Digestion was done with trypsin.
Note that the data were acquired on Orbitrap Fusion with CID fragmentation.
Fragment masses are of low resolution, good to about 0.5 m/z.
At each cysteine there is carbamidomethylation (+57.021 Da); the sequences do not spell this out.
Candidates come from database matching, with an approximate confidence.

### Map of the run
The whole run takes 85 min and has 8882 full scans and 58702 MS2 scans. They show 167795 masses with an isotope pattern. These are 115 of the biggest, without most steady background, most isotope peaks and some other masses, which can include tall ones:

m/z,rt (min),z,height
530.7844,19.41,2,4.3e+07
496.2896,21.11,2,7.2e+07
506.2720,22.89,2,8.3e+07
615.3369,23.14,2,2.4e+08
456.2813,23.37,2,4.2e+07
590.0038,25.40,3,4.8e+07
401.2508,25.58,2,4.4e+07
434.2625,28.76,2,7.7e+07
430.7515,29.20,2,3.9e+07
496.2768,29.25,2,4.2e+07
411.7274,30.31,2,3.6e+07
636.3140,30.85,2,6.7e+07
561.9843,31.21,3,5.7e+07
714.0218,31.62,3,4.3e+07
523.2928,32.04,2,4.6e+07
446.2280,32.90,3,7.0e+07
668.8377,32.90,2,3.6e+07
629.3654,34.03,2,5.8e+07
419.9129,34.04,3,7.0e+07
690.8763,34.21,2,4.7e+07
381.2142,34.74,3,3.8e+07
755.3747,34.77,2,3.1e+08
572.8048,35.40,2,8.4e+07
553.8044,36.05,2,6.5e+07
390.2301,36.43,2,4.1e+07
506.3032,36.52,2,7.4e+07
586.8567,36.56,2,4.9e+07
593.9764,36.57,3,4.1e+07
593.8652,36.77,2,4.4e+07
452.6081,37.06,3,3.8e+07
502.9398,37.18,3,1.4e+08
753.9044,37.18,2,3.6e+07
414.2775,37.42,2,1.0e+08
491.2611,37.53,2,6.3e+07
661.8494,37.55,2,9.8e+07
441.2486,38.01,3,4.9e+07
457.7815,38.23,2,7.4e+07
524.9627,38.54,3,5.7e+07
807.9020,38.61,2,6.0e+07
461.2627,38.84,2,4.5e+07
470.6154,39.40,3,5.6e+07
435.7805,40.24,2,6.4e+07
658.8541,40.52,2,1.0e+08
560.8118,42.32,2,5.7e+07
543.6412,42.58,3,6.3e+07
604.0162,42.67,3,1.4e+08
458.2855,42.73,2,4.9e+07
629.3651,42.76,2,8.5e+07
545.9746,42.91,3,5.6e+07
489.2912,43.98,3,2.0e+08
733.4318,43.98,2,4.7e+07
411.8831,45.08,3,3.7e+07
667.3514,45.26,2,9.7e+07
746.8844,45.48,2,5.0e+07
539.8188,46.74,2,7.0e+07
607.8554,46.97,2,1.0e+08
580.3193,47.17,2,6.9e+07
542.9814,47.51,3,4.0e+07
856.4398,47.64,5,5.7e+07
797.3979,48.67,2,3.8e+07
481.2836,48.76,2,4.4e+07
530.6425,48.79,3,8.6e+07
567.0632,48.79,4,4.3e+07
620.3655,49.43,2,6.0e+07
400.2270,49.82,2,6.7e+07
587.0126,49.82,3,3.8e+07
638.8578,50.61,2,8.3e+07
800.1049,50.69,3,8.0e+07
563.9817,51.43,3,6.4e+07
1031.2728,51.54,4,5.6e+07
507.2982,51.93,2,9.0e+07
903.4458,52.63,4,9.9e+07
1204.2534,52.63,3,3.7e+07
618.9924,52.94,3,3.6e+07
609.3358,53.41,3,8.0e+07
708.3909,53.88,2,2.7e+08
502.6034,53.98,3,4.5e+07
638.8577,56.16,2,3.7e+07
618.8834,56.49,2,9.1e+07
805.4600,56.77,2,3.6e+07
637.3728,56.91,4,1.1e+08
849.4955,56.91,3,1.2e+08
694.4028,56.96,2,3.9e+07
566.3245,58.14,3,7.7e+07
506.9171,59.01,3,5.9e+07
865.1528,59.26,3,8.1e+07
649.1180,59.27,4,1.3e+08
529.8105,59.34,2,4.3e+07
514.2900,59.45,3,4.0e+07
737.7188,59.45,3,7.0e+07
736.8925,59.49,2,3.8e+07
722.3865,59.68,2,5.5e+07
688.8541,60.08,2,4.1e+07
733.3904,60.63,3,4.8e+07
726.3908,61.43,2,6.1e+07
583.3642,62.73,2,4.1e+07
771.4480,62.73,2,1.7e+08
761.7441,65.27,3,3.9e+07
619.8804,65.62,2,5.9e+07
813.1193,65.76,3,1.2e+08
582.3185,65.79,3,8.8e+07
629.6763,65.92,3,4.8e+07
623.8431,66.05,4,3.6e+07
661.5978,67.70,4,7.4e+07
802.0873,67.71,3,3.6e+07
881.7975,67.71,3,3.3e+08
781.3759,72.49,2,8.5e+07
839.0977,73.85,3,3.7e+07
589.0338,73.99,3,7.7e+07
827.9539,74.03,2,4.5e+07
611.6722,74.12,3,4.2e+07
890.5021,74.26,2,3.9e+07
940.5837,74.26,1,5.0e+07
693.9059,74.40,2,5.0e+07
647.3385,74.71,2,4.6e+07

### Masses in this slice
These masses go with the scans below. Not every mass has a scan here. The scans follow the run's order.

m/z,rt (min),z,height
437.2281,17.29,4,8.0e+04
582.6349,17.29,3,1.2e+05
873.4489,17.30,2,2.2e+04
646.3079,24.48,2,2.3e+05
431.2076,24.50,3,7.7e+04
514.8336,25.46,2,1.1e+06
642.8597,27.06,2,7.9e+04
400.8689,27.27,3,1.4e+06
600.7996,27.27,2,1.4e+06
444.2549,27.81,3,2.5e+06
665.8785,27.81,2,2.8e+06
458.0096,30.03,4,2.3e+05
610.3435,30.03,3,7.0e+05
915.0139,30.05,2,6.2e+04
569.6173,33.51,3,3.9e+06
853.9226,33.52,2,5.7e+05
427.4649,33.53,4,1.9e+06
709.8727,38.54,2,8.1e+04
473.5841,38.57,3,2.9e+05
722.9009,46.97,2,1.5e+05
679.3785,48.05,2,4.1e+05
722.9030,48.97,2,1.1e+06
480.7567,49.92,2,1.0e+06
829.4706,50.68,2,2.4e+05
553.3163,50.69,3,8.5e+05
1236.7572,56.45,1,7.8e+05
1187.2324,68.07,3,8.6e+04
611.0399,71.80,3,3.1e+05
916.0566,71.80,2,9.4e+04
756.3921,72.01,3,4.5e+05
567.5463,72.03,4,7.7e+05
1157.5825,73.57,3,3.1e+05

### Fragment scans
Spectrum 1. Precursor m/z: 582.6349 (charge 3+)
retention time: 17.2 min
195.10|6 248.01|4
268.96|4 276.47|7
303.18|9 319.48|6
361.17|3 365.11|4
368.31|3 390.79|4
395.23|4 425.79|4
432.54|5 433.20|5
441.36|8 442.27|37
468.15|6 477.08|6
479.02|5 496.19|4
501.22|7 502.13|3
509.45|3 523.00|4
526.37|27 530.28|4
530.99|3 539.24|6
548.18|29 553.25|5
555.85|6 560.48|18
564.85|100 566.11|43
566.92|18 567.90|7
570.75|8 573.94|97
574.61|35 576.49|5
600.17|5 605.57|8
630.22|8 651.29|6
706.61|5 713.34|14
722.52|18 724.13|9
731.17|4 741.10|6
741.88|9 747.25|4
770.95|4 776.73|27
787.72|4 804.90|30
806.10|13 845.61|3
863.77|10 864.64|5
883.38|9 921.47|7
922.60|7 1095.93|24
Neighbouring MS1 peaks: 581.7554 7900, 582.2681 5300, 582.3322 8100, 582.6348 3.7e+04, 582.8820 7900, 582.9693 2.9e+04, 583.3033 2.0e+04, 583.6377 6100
Candidates:
1. HGAGAGSIPDAHDKEKR: 99%
Assignments: 195.10 = b2; 303.18 = y2; 442.27 = y7++; 548.18 = y9++; 560.48 = y4; 651.29 = b8; 713.34 = b15-H2O++; 722.52 = b15++; 741.10 = y14++; 776.73 = y15++; 804.90 = y16++; 883.38 = y7

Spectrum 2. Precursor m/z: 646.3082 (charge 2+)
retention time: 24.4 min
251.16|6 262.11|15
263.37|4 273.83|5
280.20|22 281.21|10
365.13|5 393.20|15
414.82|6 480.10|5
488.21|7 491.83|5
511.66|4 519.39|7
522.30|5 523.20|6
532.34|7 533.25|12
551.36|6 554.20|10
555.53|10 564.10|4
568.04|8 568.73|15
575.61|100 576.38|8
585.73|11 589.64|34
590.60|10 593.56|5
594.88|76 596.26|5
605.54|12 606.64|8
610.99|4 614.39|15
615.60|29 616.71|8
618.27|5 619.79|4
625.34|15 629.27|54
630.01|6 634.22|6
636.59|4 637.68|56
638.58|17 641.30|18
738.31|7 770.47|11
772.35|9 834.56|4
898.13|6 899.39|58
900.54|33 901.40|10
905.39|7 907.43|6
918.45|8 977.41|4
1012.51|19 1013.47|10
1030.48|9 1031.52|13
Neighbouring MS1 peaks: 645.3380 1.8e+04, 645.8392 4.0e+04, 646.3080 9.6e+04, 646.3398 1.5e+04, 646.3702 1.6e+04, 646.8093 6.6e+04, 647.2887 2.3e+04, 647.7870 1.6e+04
Candidates:
1. AAHIEESYESR: 99%
Assignments: 262.11 = y2 or b3-H2O; 280.20 = b3; 393.20 = b4; 522.30 = b5; 554.20 = y4; 575.61 = y9++; 637.68 = precursor-H2O++; 641.30 = y5; 738.31 = b7; 770.47 = y6; 899.39 = y7; 900.54 = y7 iso1; 1012.51 = y8; 1013.47 = y8 iso1; 1030.48 = b9

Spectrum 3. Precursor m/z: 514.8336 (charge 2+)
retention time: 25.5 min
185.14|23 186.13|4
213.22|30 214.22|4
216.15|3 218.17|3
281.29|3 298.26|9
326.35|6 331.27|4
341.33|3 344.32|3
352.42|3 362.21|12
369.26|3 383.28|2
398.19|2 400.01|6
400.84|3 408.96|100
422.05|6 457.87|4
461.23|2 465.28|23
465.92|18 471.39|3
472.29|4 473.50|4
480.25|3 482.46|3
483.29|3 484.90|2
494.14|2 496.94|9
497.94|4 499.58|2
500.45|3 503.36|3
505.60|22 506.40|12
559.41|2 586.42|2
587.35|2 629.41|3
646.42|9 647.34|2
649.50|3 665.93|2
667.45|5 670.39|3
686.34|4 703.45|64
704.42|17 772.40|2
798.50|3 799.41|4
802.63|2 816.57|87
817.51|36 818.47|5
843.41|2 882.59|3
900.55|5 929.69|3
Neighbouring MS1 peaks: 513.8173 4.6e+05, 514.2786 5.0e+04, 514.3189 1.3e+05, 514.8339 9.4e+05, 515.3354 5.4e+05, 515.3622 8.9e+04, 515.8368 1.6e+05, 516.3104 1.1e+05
Candidates:
1. VLLGQGVSKK: 99%
Assignments: 185.14 = a2; 213.22 = b2; 298.26 = a3; 326.35 = b3; 344.32 = y3-H2O; 362.21 = y3; 383.28 = b4; 408.96 = y8++; 465.28 = y9++; 500.45 = y5-H2O; 629.41 = y6-NH3; 646.42 = y6; 647.34 = y6 iso1; 649.50 = b7-H2O; 667.45 = b7; 703.45 = y7; 704.42 = y7 iso1; 798.50 = y8-H2O; 816.57 = y8; 817.51 = y8 iso1; 882.59 = b9; 929.69 = y9

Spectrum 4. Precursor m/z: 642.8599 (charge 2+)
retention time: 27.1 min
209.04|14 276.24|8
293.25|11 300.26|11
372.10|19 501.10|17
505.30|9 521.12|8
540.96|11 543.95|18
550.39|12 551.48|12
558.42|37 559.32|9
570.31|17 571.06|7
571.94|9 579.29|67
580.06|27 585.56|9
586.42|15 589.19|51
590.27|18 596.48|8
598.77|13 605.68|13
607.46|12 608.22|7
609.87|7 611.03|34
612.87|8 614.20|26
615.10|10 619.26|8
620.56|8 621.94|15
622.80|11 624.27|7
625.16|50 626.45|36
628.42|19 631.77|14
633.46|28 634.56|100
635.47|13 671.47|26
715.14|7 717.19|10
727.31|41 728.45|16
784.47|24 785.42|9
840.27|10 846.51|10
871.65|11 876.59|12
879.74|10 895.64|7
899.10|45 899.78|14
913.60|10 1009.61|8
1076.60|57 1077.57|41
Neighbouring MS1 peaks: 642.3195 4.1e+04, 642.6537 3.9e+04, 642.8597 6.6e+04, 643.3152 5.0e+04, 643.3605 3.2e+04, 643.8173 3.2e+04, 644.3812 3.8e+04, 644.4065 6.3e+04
Candidates:
1. AHYEILPGKEK: 99%
Assignments: 209.04 = b2; 276.24 = y2; 372.10 = b3; 501.10 = b4; 558.42 = y5; 559.32 = y5 iso1; 607.46 = y10++; 614.20 = b5; 615.10 = b5 iso1; 671.47 = y6; 727.31 = b6; 728.45 = b6 iso1; 784.47 = y7; 785.42 = y7 iso1; 895.64 = y8-H2O; 913.60 = y8; 1009.61 = b9; 1076.60 = y9; 1077.57 = y9 iso1

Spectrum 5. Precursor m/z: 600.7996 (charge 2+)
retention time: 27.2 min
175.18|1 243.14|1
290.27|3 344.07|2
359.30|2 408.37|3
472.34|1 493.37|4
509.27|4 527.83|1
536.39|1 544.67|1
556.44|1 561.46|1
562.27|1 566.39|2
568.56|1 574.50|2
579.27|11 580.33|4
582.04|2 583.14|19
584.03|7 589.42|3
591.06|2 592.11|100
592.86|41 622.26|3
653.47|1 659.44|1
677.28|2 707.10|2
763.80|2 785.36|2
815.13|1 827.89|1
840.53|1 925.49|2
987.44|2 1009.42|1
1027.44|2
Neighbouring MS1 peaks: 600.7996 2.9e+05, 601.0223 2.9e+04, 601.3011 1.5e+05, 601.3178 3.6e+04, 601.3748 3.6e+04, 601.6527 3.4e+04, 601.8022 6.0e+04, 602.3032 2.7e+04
Candidates:
1. QSGAYDTFRR: 99%
Assignments: 493.37 = y8++; 579.27 = y4; 580.33 = y4 iso1; 592.11 = precursor-H2O++; 622.26 = b6

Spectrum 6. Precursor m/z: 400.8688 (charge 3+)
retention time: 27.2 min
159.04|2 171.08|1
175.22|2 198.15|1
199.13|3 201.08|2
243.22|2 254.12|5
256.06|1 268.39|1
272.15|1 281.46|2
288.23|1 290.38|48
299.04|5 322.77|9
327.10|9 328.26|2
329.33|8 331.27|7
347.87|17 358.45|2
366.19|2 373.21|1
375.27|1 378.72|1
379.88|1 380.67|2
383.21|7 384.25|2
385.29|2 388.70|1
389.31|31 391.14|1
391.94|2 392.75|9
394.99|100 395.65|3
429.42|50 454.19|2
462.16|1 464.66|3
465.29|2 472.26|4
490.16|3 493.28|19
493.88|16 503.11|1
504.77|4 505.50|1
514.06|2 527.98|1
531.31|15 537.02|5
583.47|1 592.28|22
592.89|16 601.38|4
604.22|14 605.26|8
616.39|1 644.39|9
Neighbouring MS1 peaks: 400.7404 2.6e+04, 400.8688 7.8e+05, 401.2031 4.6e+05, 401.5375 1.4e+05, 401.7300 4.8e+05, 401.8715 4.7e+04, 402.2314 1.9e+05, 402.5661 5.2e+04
Candidates:
1. QSGAYDTFRR: 99%
Assignments: 175.22 = y1; 199.13 = b2-NH3; 254.12 = b5++; 290.38 = y4++; 327.10 = b4-NH3; 331.27 = y2; 347.87 = y5++; 394.99 = precursor-H2O+++; 429.42 = y6++; 464.66 = y7++; 493.28 = y8++; 537.02 = y9++; 604.22 = b6-H2O

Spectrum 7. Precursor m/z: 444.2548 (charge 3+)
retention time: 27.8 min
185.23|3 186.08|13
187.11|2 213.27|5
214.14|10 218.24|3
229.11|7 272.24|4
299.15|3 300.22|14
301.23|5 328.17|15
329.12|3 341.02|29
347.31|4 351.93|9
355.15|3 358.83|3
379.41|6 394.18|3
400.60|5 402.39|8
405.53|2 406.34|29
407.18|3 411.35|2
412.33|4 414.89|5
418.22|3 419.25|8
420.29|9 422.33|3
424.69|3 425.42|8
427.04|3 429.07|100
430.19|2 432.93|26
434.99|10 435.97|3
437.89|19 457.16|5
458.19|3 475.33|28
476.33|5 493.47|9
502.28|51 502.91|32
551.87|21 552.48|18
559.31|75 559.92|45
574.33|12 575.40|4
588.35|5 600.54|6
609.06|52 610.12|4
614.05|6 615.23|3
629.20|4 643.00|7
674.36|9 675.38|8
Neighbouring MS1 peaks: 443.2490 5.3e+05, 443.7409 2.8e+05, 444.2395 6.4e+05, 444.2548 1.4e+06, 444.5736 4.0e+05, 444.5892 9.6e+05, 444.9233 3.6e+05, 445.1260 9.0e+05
Candidates:
1. GGNVEATKVGALSK: 99%
Assignments: 300.22 = a4; 328.17 = b4; 347.31 = y3; 351.93 = y7++; 406.34 = y12+++; 418.22 = y4; 429.07 = b9++; 437.89 = y9++; 475.33 = y5; 476.33 = y5 iso1; 502.28 = y10++; 551.87 = y11++; 574.33 = y6; 575.40 = y6 iso1; 609.06 = y12++; 629.20 = b7

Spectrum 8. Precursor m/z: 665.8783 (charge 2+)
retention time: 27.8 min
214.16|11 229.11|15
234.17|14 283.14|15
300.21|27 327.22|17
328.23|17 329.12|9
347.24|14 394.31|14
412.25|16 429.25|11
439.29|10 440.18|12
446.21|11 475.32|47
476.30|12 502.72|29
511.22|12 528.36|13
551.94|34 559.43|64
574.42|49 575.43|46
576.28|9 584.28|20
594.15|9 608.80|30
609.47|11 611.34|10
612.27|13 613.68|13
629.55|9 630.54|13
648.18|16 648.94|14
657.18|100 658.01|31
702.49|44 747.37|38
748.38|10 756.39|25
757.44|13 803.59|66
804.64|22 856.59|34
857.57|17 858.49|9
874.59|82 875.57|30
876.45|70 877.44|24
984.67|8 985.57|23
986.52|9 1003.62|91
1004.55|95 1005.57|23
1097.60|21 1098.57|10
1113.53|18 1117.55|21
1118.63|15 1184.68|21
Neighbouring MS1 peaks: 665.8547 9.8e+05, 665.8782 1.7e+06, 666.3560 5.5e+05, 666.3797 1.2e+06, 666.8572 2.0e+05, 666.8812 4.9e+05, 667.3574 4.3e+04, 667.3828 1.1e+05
Same neutral mass as scan 7, in a different charge state and at about the same time. Shared peaks include that scan's b4, y3, y5, y6 and y11++.
Candidates:
1. GGNVEATKVGALSK: 99%
Assignments: 229.11 = b3; 234.17 = y2; 300.21 = a4; 328.23 = b4; 347.24 = y3; 429.25 = a5; 439.29 = b5-H2O; 440.18 = b5-NH3; 475.32 = y5; 476.30 = y5 iso1; 511.22 = b6-NH3; 528.36 = b6; 551.94 = y11++; 574.42 = y6; 611.34 = b7-H2O; 612.27 = b7-NH3; 657.18 = precursor-H2O++; 702.49 = y7; 803.59 = y8; 804.64 = y8 iso1; 856.59 = b9; 874.59 = y9; 875.57 = y9 iso1; 984.67 = b11; 985.57 = y10-H2O; 986.52 = y10-H2O iso1; 1003.62 = y10; 1097.60 = b12; 1098.57 = b12 iso1; 1184.68 = b13

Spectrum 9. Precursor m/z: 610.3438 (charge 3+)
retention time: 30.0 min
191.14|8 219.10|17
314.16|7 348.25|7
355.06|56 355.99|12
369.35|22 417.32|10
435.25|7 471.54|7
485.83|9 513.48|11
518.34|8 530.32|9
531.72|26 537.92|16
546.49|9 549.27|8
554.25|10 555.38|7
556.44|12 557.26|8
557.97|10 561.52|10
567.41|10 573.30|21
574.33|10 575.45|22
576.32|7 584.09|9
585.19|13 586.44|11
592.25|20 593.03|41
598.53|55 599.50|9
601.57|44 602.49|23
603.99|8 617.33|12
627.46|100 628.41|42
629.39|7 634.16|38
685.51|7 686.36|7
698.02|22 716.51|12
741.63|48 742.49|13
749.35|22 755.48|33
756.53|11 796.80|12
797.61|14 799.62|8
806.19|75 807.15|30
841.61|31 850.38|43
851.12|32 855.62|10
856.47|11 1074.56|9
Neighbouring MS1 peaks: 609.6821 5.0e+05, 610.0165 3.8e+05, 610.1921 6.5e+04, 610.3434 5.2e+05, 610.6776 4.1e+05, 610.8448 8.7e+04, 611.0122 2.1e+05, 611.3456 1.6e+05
Candidates:
1. FAESKAPQSKQPLLER: 99%
Assignments: 191.14 = a2; 219.10 = b2; 314.16 = y5++; 348.25 = b3; 417.32 = y3; 435.25 = b4; 485.83 = y8++; 530.32 = y4; 537.92 = b10++ or y14+++; 561.52 = y15+++; 593.03 = b11-H2O++; 598.53 = y10++; 601.57 = b11++; 617.33 = b6-NH3; 627.46 = y5; 628.41 = y5 iso1; 634.16 = y11++ or b6; 698.02 = y12++ or b13-H2O++; 741.63 = y13++; 755.48 = y6; 756.53 = y6 iso1; 806.19 = y14++; 841.61 = y15++; 1074.56 = b10

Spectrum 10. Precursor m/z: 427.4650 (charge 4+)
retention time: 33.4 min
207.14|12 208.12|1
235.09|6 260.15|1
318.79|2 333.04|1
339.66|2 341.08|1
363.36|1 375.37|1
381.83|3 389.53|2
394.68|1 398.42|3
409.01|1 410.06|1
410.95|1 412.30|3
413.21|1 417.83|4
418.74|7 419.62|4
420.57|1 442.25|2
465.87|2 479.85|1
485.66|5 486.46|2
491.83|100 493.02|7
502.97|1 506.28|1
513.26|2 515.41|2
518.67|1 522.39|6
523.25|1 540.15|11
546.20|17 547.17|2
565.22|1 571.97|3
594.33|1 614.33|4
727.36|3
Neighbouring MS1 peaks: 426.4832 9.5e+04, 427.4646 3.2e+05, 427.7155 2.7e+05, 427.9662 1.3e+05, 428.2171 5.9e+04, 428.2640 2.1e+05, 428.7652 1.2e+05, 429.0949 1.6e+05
Candidates:
1. AYSDKVIDHYENPR: 95%
Assignments: 207.14 = a2; 235.09 = b2; 491.83 = y12+++; 522.39 = y8++; 540.15 = y13-H2O+++; 546.20 = y13+++; 571.97 = y9++

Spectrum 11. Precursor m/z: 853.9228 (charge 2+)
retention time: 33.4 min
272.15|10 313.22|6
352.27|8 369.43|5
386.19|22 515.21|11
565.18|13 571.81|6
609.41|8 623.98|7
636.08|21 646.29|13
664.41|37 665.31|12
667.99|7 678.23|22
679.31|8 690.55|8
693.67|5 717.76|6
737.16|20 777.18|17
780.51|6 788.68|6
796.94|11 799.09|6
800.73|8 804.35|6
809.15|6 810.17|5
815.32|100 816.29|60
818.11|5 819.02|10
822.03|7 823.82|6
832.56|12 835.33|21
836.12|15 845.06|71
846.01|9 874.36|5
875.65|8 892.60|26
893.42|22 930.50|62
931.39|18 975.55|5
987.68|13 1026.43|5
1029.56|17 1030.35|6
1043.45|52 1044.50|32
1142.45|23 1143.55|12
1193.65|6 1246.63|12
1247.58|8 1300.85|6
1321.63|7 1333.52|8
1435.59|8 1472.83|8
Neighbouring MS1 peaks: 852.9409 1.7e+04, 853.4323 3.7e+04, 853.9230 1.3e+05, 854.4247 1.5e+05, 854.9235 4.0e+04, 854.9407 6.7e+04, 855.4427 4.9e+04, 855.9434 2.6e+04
Candidates:
1. AYSDKVIDHYENPR: 99%
Assignments: 272.15 = y2; 386.19 = y3; 515.21 = y4; 565.18 = b5; 571.81 = y9++; 636.08 = y10++; 646.29 = b6-H2O; 664.41 = b6; 665.31 = b6 iso1; 678.23 = y5; 679.31 = y5 iso1; 737.16 = y12++; 777.18 = b7; 815.32 = y6; 816.29 = y6 iso1; 845.06 = precursor-H2O++; 874.36 = b8-H2O; 892.60 = b8; 930.50 = y7; 931.39 = y7 iso1; 1026.43 = y8-NH3; 1029.56 = b9; 1043.45 = y8; 1044.50 = y8 iso1; 1142.45 = y9; 1143.55 = y9 iso1; 1321.63 = b11; 1435.59 = b12; 1472.83 = y12

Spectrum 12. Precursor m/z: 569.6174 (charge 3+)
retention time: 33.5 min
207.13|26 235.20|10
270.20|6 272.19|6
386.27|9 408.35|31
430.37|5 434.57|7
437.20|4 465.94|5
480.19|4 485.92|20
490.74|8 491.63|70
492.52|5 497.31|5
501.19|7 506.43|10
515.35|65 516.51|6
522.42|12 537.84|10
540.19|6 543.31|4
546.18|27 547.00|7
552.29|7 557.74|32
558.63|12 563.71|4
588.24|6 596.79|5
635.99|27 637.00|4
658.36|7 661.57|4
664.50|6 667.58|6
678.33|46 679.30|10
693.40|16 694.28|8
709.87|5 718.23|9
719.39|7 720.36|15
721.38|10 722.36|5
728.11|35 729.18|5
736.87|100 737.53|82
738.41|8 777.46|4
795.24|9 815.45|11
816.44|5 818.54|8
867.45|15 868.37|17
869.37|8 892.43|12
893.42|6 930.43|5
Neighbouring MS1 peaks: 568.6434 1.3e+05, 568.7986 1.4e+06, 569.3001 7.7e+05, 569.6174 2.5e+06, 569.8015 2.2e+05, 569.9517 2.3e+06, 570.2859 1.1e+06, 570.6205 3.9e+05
The same neutral mass as scan 10, in a different charge state and at about the same time. The peaks in common include scan 10's b2, y8++, y12+++ and y13+++.
Candidates:
1. AYSDKVIDHYENPR: 99%
Assignments: 207.13 = a2; 235.20 = b2; 272.19 = y2; 386.27 = y3; 408.35 = y6++; 437.20 = b4; 465.94 = y7++; 491.63 = y12+++; 497.31 = y4-H2O; 506.43 = b9-H2O++; 515.35 = y4; 516.51 = y4 iso1; 522.42 = y8++; 546.18 = y13+++; 596.79 = b10++; 635.99 = y10++; 664.50 = b6; 678.33 = y5; 679.30 = y5 iso1; 693.40 = y11++; 718.23 = b12++; 728.11 = y12-H2O++; 736.87 = y12++; 777.46 = b7; 815.45 = y6; 816.44 = y6 iso1; 818.54 = y13++; 892.43 = b8; 893.42 = b8 iso1; 930.43 = y7

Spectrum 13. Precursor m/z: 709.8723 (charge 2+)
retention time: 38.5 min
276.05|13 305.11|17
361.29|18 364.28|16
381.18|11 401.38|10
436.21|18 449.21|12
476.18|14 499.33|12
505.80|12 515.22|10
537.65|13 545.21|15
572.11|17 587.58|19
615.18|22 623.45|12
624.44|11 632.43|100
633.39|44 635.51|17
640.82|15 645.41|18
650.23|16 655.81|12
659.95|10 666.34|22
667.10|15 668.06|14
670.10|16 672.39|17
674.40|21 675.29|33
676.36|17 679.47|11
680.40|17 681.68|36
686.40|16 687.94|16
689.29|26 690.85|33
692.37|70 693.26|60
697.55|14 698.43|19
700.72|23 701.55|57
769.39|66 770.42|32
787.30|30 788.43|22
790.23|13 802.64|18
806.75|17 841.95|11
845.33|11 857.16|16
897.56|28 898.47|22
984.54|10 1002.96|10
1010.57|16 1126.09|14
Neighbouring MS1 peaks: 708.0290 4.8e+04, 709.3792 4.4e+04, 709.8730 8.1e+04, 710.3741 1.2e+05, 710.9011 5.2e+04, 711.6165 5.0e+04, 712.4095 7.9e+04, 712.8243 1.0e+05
Candidates:
1. SSAYLQHPVFNR: 95%
Assignments: 381.18 = a4; 436.21 = y3; 449.21 = y7++; 505.80 = y8++; 587.58 = y9++; 632.43 = y5; 633.39 = y5 iso1; 650.23 = b6; 666.34 = y11++; 700.72 = precursor-H2O++; 769.39 = y6; 770.42 = y6 iso1; 787.30 = b7; 897.56 = y7; 1010.57 = y8

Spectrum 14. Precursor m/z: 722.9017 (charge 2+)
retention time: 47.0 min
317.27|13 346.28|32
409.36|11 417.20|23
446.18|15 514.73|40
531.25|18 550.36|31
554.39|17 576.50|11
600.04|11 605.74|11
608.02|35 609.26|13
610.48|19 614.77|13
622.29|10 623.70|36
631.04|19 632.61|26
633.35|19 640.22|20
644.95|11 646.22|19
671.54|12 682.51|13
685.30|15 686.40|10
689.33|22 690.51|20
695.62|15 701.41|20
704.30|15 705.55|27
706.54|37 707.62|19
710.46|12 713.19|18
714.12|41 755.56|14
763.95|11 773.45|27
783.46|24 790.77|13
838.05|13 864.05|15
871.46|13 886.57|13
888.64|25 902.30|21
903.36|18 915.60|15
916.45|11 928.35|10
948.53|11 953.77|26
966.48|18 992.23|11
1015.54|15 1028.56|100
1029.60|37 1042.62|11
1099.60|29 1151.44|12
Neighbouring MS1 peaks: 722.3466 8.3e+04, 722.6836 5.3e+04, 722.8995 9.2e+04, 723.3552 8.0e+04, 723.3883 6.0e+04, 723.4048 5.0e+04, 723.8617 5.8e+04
Candidates:
1. VFVAPGNAGTALEAK: 85%
2. VFVAPGNAGTAIEAK: 15%
Mass alone cannot separate the I and L versions.
Assignments under the best match: 346.28 = b3; 417.20 = b4; 514.73 = y11++; 531.25 = y5; 550.36 = y12++; 600.04 = y13++; 685.30 = b7; 689.33 = y7; 714.12 = precursor-H2O++; 1028.56 = y11; 1029.60 = y11 iso1; 1099.60 = y12

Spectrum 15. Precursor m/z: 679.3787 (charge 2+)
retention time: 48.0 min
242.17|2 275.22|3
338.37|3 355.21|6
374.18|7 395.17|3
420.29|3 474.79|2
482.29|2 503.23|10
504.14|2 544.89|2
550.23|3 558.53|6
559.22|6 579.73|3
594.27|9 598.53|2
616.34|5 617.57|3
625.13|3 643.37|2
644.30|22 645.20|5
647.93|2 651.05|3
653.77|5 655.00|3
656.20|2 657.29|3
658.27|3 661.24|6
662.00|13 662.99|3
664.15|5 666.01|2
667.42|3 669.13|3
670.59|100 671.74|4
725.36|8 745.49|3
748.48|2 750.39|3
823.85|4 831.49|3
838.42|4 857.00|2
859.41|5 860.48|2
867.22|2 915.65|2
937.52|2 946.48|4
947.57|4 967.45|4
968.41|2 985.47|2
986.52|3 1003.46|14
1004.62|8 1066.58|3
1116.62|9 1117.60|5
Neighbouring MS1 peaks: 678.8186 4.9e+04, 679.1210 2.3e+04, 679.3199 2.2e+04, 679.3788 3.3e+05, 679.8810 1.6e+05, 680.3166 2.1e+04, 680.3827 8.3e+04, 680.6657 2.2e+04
Candidates:
1. QLLGSNELEVQK: 99%
Assignments: 242.17 = b2; 275.22 = y2; 355.21 = b3; 374.18 = y3; 395.17 = b4-NH3; 482.29 = b5-NH3; 503.23 = y4; 504.14 = y4 iso1; 616.34 = y5; 670.59 = precursor-H2O++; 725.36 = b7-NH3; 838.42 = b8-NH3; 859.41 = y7; 860.48 = y7 iso1; 946.48 = y8; 967.45 = b9-NH3; 968.41 = b9-NH3 iso1; 985.47 = y9-H2O; 986.52 = y9-NH3; 1003.46 = y9; 1004.62 = y9 iso1; 1066.58 = b10-NH3; 1116.62 = y10; 1117.60 = y10 iso1

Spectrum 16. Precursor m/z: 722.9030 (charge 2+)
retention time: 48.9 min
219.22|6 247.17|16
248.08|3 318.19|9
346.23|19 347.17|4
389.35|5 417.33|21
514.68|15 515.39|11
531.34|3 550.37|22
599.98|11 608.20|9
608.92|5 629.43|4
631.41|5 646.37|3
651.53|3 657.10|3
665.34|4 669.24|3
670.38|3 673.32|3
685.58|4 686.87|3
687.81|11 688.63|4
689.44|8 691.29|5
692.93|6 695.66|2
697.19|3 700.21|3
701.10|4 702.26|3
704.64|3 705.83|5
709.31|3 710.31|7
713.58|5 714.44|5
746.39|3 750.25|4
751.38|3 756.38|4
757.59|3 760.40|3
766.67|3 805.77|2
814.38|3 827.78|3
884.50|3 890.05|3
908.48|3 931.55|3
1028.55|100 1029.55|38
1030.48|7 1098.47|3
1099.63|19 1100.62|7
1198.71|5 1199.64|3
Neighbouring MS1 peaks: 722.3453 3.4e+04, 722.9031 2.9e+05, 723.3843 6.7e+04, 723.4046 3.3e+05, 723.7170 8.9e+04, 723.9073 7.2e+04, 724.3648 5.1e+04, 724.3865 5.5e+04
The same precursor as scan 14, but 2 min later. The peaks in common include that scan's b4, y5, y7, y11, y11++, y12, y12++ and y13++.
Candidates:
1. VFVAPGNAGTALEAK: 85%
2. VFVAPGNAGTAIEAK: 15%
Mass alone cannot separate the I and L versions.
Assignments under the best match: 219.22 = a2; 247.17 = b2; 318.19 = a3; 346.23 = b3; 389.35 = a4; 417.33 = b4; 514.68 = y11++; 531.34 = y5; 550.37 = y12++; 599.98 = y13++; 689.44 = y7; 756.38 = b8; 760.40 = y8; 931.55 = y10; 1028.55 = y11; 1029.55 = y11 iso1; 1099.63 = y12; 1100.62 = y12 iso1; 1198.71 = y13; 1199.64 = y13 iso1

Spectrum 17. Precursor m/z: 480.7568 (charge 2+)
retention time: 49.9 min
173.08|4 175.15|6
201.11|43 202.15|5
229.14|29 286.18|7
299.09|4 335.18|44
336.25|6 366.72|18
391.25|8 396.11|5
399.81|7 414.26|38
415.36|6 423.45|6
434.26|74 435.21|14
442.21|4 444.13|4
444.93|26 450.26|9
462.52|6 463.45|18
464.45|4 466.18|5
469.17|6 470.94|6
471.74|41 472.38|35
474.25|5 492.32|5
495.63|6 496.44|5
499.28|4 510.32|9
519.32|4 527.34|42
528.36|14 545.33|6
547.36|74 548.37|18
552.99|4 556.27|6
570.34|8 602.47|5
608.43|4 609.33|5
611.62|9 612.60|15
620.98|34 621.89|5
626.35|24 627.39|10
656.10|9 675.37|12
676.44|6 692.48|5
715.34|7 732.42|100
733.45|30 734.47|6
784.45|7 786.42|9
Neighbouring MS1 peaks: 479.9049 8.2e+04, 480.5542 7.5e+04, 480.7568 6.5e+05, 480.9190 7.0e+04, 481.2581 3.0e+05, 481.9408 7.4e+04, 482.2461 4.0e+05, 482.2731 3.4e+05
Candidates:
1. DLGQLVCR: 99%
Assignments: 175.15 = y1; 201.11 = a2; 229.14 = b2; 286.18 = b3; 335.18 = y2; 366.72 = y6++; 414.26 = b4; 415.36 = b4 iso1; 434.26 = y3; 435.21 = y3 iso1; 471.74 = precursor-H2O++; 499.28 = a5; 510.32 = b5-NH3; 527.34 = b5; 528.36 = b5 iso1; 547.36 = y4; 548.37 = y4 iso1; 608.43 = b6-H2O; 609.33 = b6-NH3; 626.35 = b6; 627.39 = b6 iso1; 675.37 = y5; 676.44 = y5 iso1; 715.34 = y6-NH3; 732.42 = y6; 733.45 = y6 iso1; 786.42 = b7

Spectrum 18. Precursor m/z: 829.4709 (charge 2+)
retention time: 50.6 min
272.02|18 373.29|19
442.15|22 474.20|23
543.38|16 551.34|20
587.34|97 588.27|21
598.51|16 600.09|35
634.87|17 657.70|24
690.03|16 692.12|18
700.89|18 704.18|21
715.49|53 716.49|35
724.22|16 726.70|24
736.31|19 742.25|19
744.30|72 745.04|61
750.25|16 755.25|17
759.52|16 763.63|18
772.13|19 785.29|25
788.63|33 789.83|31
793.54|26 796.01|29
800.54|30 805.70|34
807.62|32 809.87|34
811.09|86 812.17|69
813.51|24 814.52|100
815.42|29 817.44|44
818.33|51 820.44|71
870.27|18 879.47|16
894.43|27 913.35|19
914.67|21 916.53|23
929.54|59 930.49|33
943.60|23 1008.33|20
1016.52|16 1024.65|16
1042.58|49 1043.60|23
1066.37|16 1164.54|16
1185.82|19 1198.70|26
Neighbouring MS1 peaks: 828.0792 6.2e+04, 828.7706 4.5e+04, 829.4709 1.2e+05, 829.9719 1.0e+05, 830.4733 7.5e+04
Candidates:
1. AVSSDGVLDVKLTTPR: 99%
Assignments: 373.29 = y3; 442.15 = b5-H2O; 474.20 = y4; 587.34 = y5; 600.09 = y11++; 700.89 = y13++; 715.49 = y6; 744.30 = y14++; 814.52 = y7; 815.42 = y7 iso1; 820.44 = precursor-H2O++; 929.54 = y8; 930.49 = y8 iso1; 943.60 = b10; 1024.65 = y9-H2O; 1042.58 = y9; 1043.60 = y9 iso1; 1198.70 = y11

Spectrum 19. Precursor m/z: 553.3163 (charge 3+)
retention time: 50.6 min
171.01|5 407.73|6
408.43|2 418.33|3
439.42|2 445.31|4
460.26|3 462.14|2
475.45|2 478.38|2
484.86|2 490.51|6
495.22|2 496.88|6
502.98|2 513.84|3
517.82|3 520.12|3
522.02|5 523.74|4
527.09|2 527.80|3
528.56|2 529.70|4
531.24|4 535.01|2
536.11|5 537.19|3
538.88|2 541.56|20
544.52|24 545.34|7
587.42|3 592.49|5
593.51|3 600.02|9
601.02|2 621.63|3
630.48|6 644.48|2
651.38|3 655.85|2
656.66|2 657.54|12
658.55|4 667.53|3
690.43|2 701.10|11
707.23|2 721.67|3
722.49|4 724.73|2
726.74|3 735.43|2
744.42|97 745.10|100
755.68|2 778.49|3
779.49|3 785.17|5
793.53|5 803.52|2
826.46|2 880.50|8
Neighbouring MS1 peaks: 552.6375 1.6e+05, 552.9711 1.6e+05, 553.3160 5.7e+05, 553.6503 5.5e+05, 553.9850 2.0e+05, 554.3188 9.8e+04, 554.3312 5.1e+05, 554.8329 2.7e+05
The same neutral mass as scan 18, at another charge and at about the same time. Shared peaks include scan 18's y5, y11++, y13++ and y14++.
Candidates:
1. AVSSDGVLDVKLTTPR: 99%
Assignments: 171.01 = b2; 460.26 = b5; 522.02 = y9++; 587.42 = y5; 600.02 = y11++; 657.54 = y12++; 701.10 = y13++; 744.42 = y14++

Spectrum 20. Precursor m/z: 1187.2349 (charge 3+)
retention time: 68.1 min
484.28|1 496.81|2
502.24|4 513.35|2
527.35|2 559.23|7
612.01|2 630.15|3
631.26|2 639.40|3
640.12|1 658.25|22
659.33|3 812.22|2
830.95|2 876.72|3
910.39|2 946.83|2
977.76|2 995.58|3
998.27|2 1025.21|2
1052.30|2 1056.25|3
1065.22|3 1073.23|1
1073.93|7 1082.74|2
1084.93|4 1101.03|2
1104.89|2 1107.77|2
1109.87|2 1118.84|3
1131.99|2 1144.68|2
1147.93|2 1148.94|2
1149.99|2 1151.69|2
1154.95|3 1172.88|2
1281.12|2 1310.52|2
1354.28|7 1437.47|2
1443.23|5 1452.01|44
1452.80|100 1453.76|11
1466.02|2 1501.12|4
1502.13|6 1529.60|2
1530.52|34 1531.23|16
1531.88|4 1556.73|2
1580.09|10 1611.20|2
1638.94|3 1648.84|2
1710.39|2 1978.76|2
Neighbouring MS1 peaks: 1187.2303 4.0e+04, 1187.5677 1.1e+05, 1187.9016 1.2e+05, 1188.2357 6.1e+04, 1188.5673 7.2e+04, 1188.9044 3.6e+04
Candidates:
1. AAEMVGVPVENSSWLSAHLGNGCSTCAIVNGESR: 60%
2. none of these: 40%
Assignments: 502.24 = b5; 559.23 = b6; 658.25 = b7; 659.33 = b7 iso1; 995.58 = y19++; 1052.30 = y20++; 1452.01 = y27++; 1501.12 = y28++

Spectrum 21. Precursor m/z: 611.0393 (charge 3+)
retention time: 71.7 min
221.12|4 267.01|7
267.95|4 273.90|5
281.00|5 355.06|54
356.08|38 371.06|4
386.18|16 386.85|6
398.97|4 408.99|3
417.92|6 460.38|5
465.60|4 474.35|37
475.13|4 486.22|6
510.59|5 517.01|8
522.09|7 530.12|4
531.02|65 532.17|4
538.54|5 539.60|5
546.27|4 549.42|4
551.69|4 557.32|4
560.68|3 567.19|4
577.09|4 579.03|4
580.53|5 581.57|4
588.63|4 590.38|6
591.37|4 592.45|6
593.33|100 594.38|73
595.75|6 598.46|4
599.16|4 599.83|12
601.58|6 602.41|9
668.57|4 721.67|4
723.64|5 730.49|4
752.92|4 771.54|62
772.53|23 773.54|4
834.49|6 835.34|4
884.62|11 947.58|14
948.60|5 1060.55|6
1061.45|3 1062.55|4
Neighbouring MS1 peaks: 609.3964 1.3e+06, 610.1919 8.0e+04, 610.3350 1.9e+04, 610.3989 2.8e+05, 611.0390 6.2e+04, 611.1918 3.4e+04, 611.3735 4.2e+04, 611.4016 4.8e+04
Candidates:
1. VHNELQILLPTSLVVR: 99%
Assignments: 386.18 = y7++; 474.35 = b8++; 531.02 = b9++; 593.33 = b5; 771.54 = y7; 772.53 = y7 iso1; 834.49 = b7; 835.34 = b7 iso1; 884.62 = y8; 947.58 = b8; 948.60 = b8 iso1; 1060.55 = b9; 1061.45 = b9 iso1

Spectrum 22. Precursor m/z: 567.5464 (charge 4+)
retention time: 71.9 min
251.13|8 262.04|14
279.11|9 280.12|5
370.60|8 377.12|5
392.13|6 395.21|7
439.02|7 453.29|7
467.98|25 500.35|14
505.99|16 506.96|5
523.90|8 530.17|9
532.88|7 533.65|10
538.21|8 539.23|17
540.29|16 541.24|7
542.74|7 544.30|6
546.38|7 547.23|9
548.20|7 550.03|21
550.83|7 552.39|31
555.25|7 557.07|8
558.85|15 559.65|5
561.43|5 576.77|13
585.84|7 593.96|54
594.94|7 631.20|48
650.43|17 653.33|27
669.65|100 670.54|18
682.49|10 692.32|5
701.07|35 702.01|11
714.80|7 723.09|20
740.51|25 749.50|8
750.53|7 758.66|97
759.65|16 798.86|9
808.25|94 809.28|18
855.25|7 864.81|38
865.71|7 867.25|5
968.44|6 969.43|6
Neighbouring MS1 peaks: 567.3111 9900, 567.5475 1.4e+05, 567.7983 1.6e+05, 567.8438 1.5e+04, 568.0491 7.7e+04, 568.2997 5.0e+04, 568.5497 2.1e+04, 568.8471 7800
Candidates:
1. TCDYIVDTIQELKELDRR: 99%
Assignments: 262.04 = b2; 377.12 = b3; 467.98 = y11+++; 539.23 = y13+++; 576.77 = y14+++; 593.96 = y9++; 631.20 = y15+++; 650.43 = y10++; 653.33 = b5; 669.65 = y16+++ or b11++; 701.07 = y11++; 723.09 = y17+++; 749.50 = y12-H2O++; 758.66 = y12++; 808.25 = y13++; 864.81 = y14++; 867.25 = b7; 968.44 = b8

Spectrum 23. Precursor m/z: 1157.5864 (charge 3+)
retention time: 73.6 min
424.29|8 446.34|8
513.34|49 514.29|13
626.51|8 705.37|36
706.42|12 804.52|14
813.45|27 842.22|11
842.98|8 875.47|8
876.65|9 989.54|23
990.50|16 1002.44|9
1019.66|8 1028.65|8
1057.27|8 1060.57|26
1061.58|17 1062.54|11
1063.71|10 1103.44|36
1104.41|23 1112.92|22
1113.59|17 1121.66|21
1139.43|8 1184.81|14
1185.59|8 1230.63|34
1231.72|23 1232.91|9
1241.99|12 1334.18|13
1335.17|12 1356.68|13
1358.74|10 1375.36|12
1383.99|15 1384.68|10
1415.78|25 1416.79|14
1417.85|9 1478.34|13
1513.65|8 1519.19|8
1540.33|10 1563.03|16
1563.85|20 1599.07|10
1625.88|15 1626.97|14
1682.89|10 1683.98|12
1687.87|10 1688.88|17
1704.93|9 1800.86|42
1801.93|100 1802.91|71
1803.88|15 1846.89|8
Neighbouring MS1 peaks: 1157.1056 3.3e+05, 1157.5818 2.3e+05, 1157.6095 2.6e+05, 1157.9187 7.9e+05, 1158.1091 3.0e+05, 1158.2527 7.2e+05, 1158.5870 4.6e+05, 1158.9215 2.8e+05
Candidates:
1. TPGHPEYGYTPGVETTTGPLGQGIANAVGMAVAEK: 45%
2. TPGHPEYGYTPGVETTTGPLGQGLANAVGMAVAEK: 45%
Mass alone cannot separate the I and L versions.
Assignments under the best match: 446.34 = y4; 705.37 = y7; 706.42 = y7 iso1; 804.52 = y8; 813.45 = y17++; 842.22 = y18++; 875.47 = y9; 989.54 = y10; 990.50 = y10 iso1; 1002.44 = b9; 1019.66 = b20-H2O++; 1028.65 = b20++; 1057.27 = b21++; 1060.57 = y11; 1061.58 = y11 iso1; 1103.44 = b10; 1104.41 = b10 iso1; 1184.81 = y25++; 1230.63 = y13; 1231.72 = y13 iso1; 1241.99 = b25++; 1334.18 = b27++; 1356.68 = b13; 1358.74 = y14; 1383.99 = b28++; 1415.78 = y15; 1416.79 = y15 iso1; 1513.65 = b31++; 1563.03 = b32++; 1625.88 = y17; 1626.97 = y17 iso1; 1682.89 = y18; 1683.98 = y18 iso1; 1687.87 = b16

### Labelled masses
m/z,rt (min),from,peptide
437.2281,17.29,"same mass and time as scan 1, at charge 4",HGAGAGSIPDAHDKEKR
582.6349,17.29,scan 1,HGAGAGSIPDAHDKEKR
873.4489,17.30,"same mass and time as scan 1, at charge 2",HGAGAGSIPDAHDKEKR
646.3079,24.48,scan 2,AAHIEESYESR
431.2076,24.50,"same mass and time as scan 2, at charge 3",AAHIEESYESR
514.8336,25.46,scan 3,VLLGQGVSKK
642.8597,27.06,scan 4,AHYEILPGKEK
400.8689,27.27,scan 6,QSGAYDTFRR
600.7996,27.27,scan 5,QSGAYDTFRR
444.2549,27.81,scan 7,GGNVEATKVGALSK
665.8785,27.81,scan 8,GGNVEATKVGALSK
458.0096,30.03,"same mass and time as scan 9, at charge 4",FAESKAPQSKQPLLER
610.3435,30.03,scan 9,FAESKAPQSKQPLLER
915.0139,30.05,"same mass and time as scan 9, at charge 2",FAESKAPQSKQPLLER
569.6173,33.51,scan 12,AYSDKVIDHYENPR
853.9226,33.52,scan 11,AYSDKVIDHYENPR
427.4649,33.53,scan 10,AYSDKVIDHYENPR
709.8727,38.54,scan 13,SSAYLQHPVFNR
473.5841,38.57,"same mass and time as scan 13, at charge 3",SSAYLQHPVFNR
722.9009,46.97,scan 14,VFVAPGNAGTALEAK
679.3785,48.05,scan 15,QLLGSNELEVQK
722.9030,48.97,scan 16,VFVAPGNAGTALEAK
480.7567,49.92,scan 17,DLGQLVCR
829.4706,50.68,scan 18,AVSSDGVLDVKLTTPR
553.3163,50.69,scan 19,AVSSDGVLDVKLTTPR
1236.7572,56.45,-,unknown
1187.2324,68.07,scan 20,AAEMVGVPVENSSWLSAHLGNGCSTCAIVNGESR (uncertain)
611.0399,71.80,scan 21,VHNELQILLPTSLVVR
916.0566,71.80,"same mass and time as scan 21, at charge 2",VHNELQILLPTSLVVR
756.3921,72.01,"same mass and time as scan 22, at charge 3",TCDYIVDTIQELKELDRR
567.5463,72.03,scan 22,TCDYIVDTIQELKELDRR
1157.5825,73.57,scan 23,TPGHPEYGYTPGVETTTGPLGQGIANAVGMAVAEK (I or L uncertain)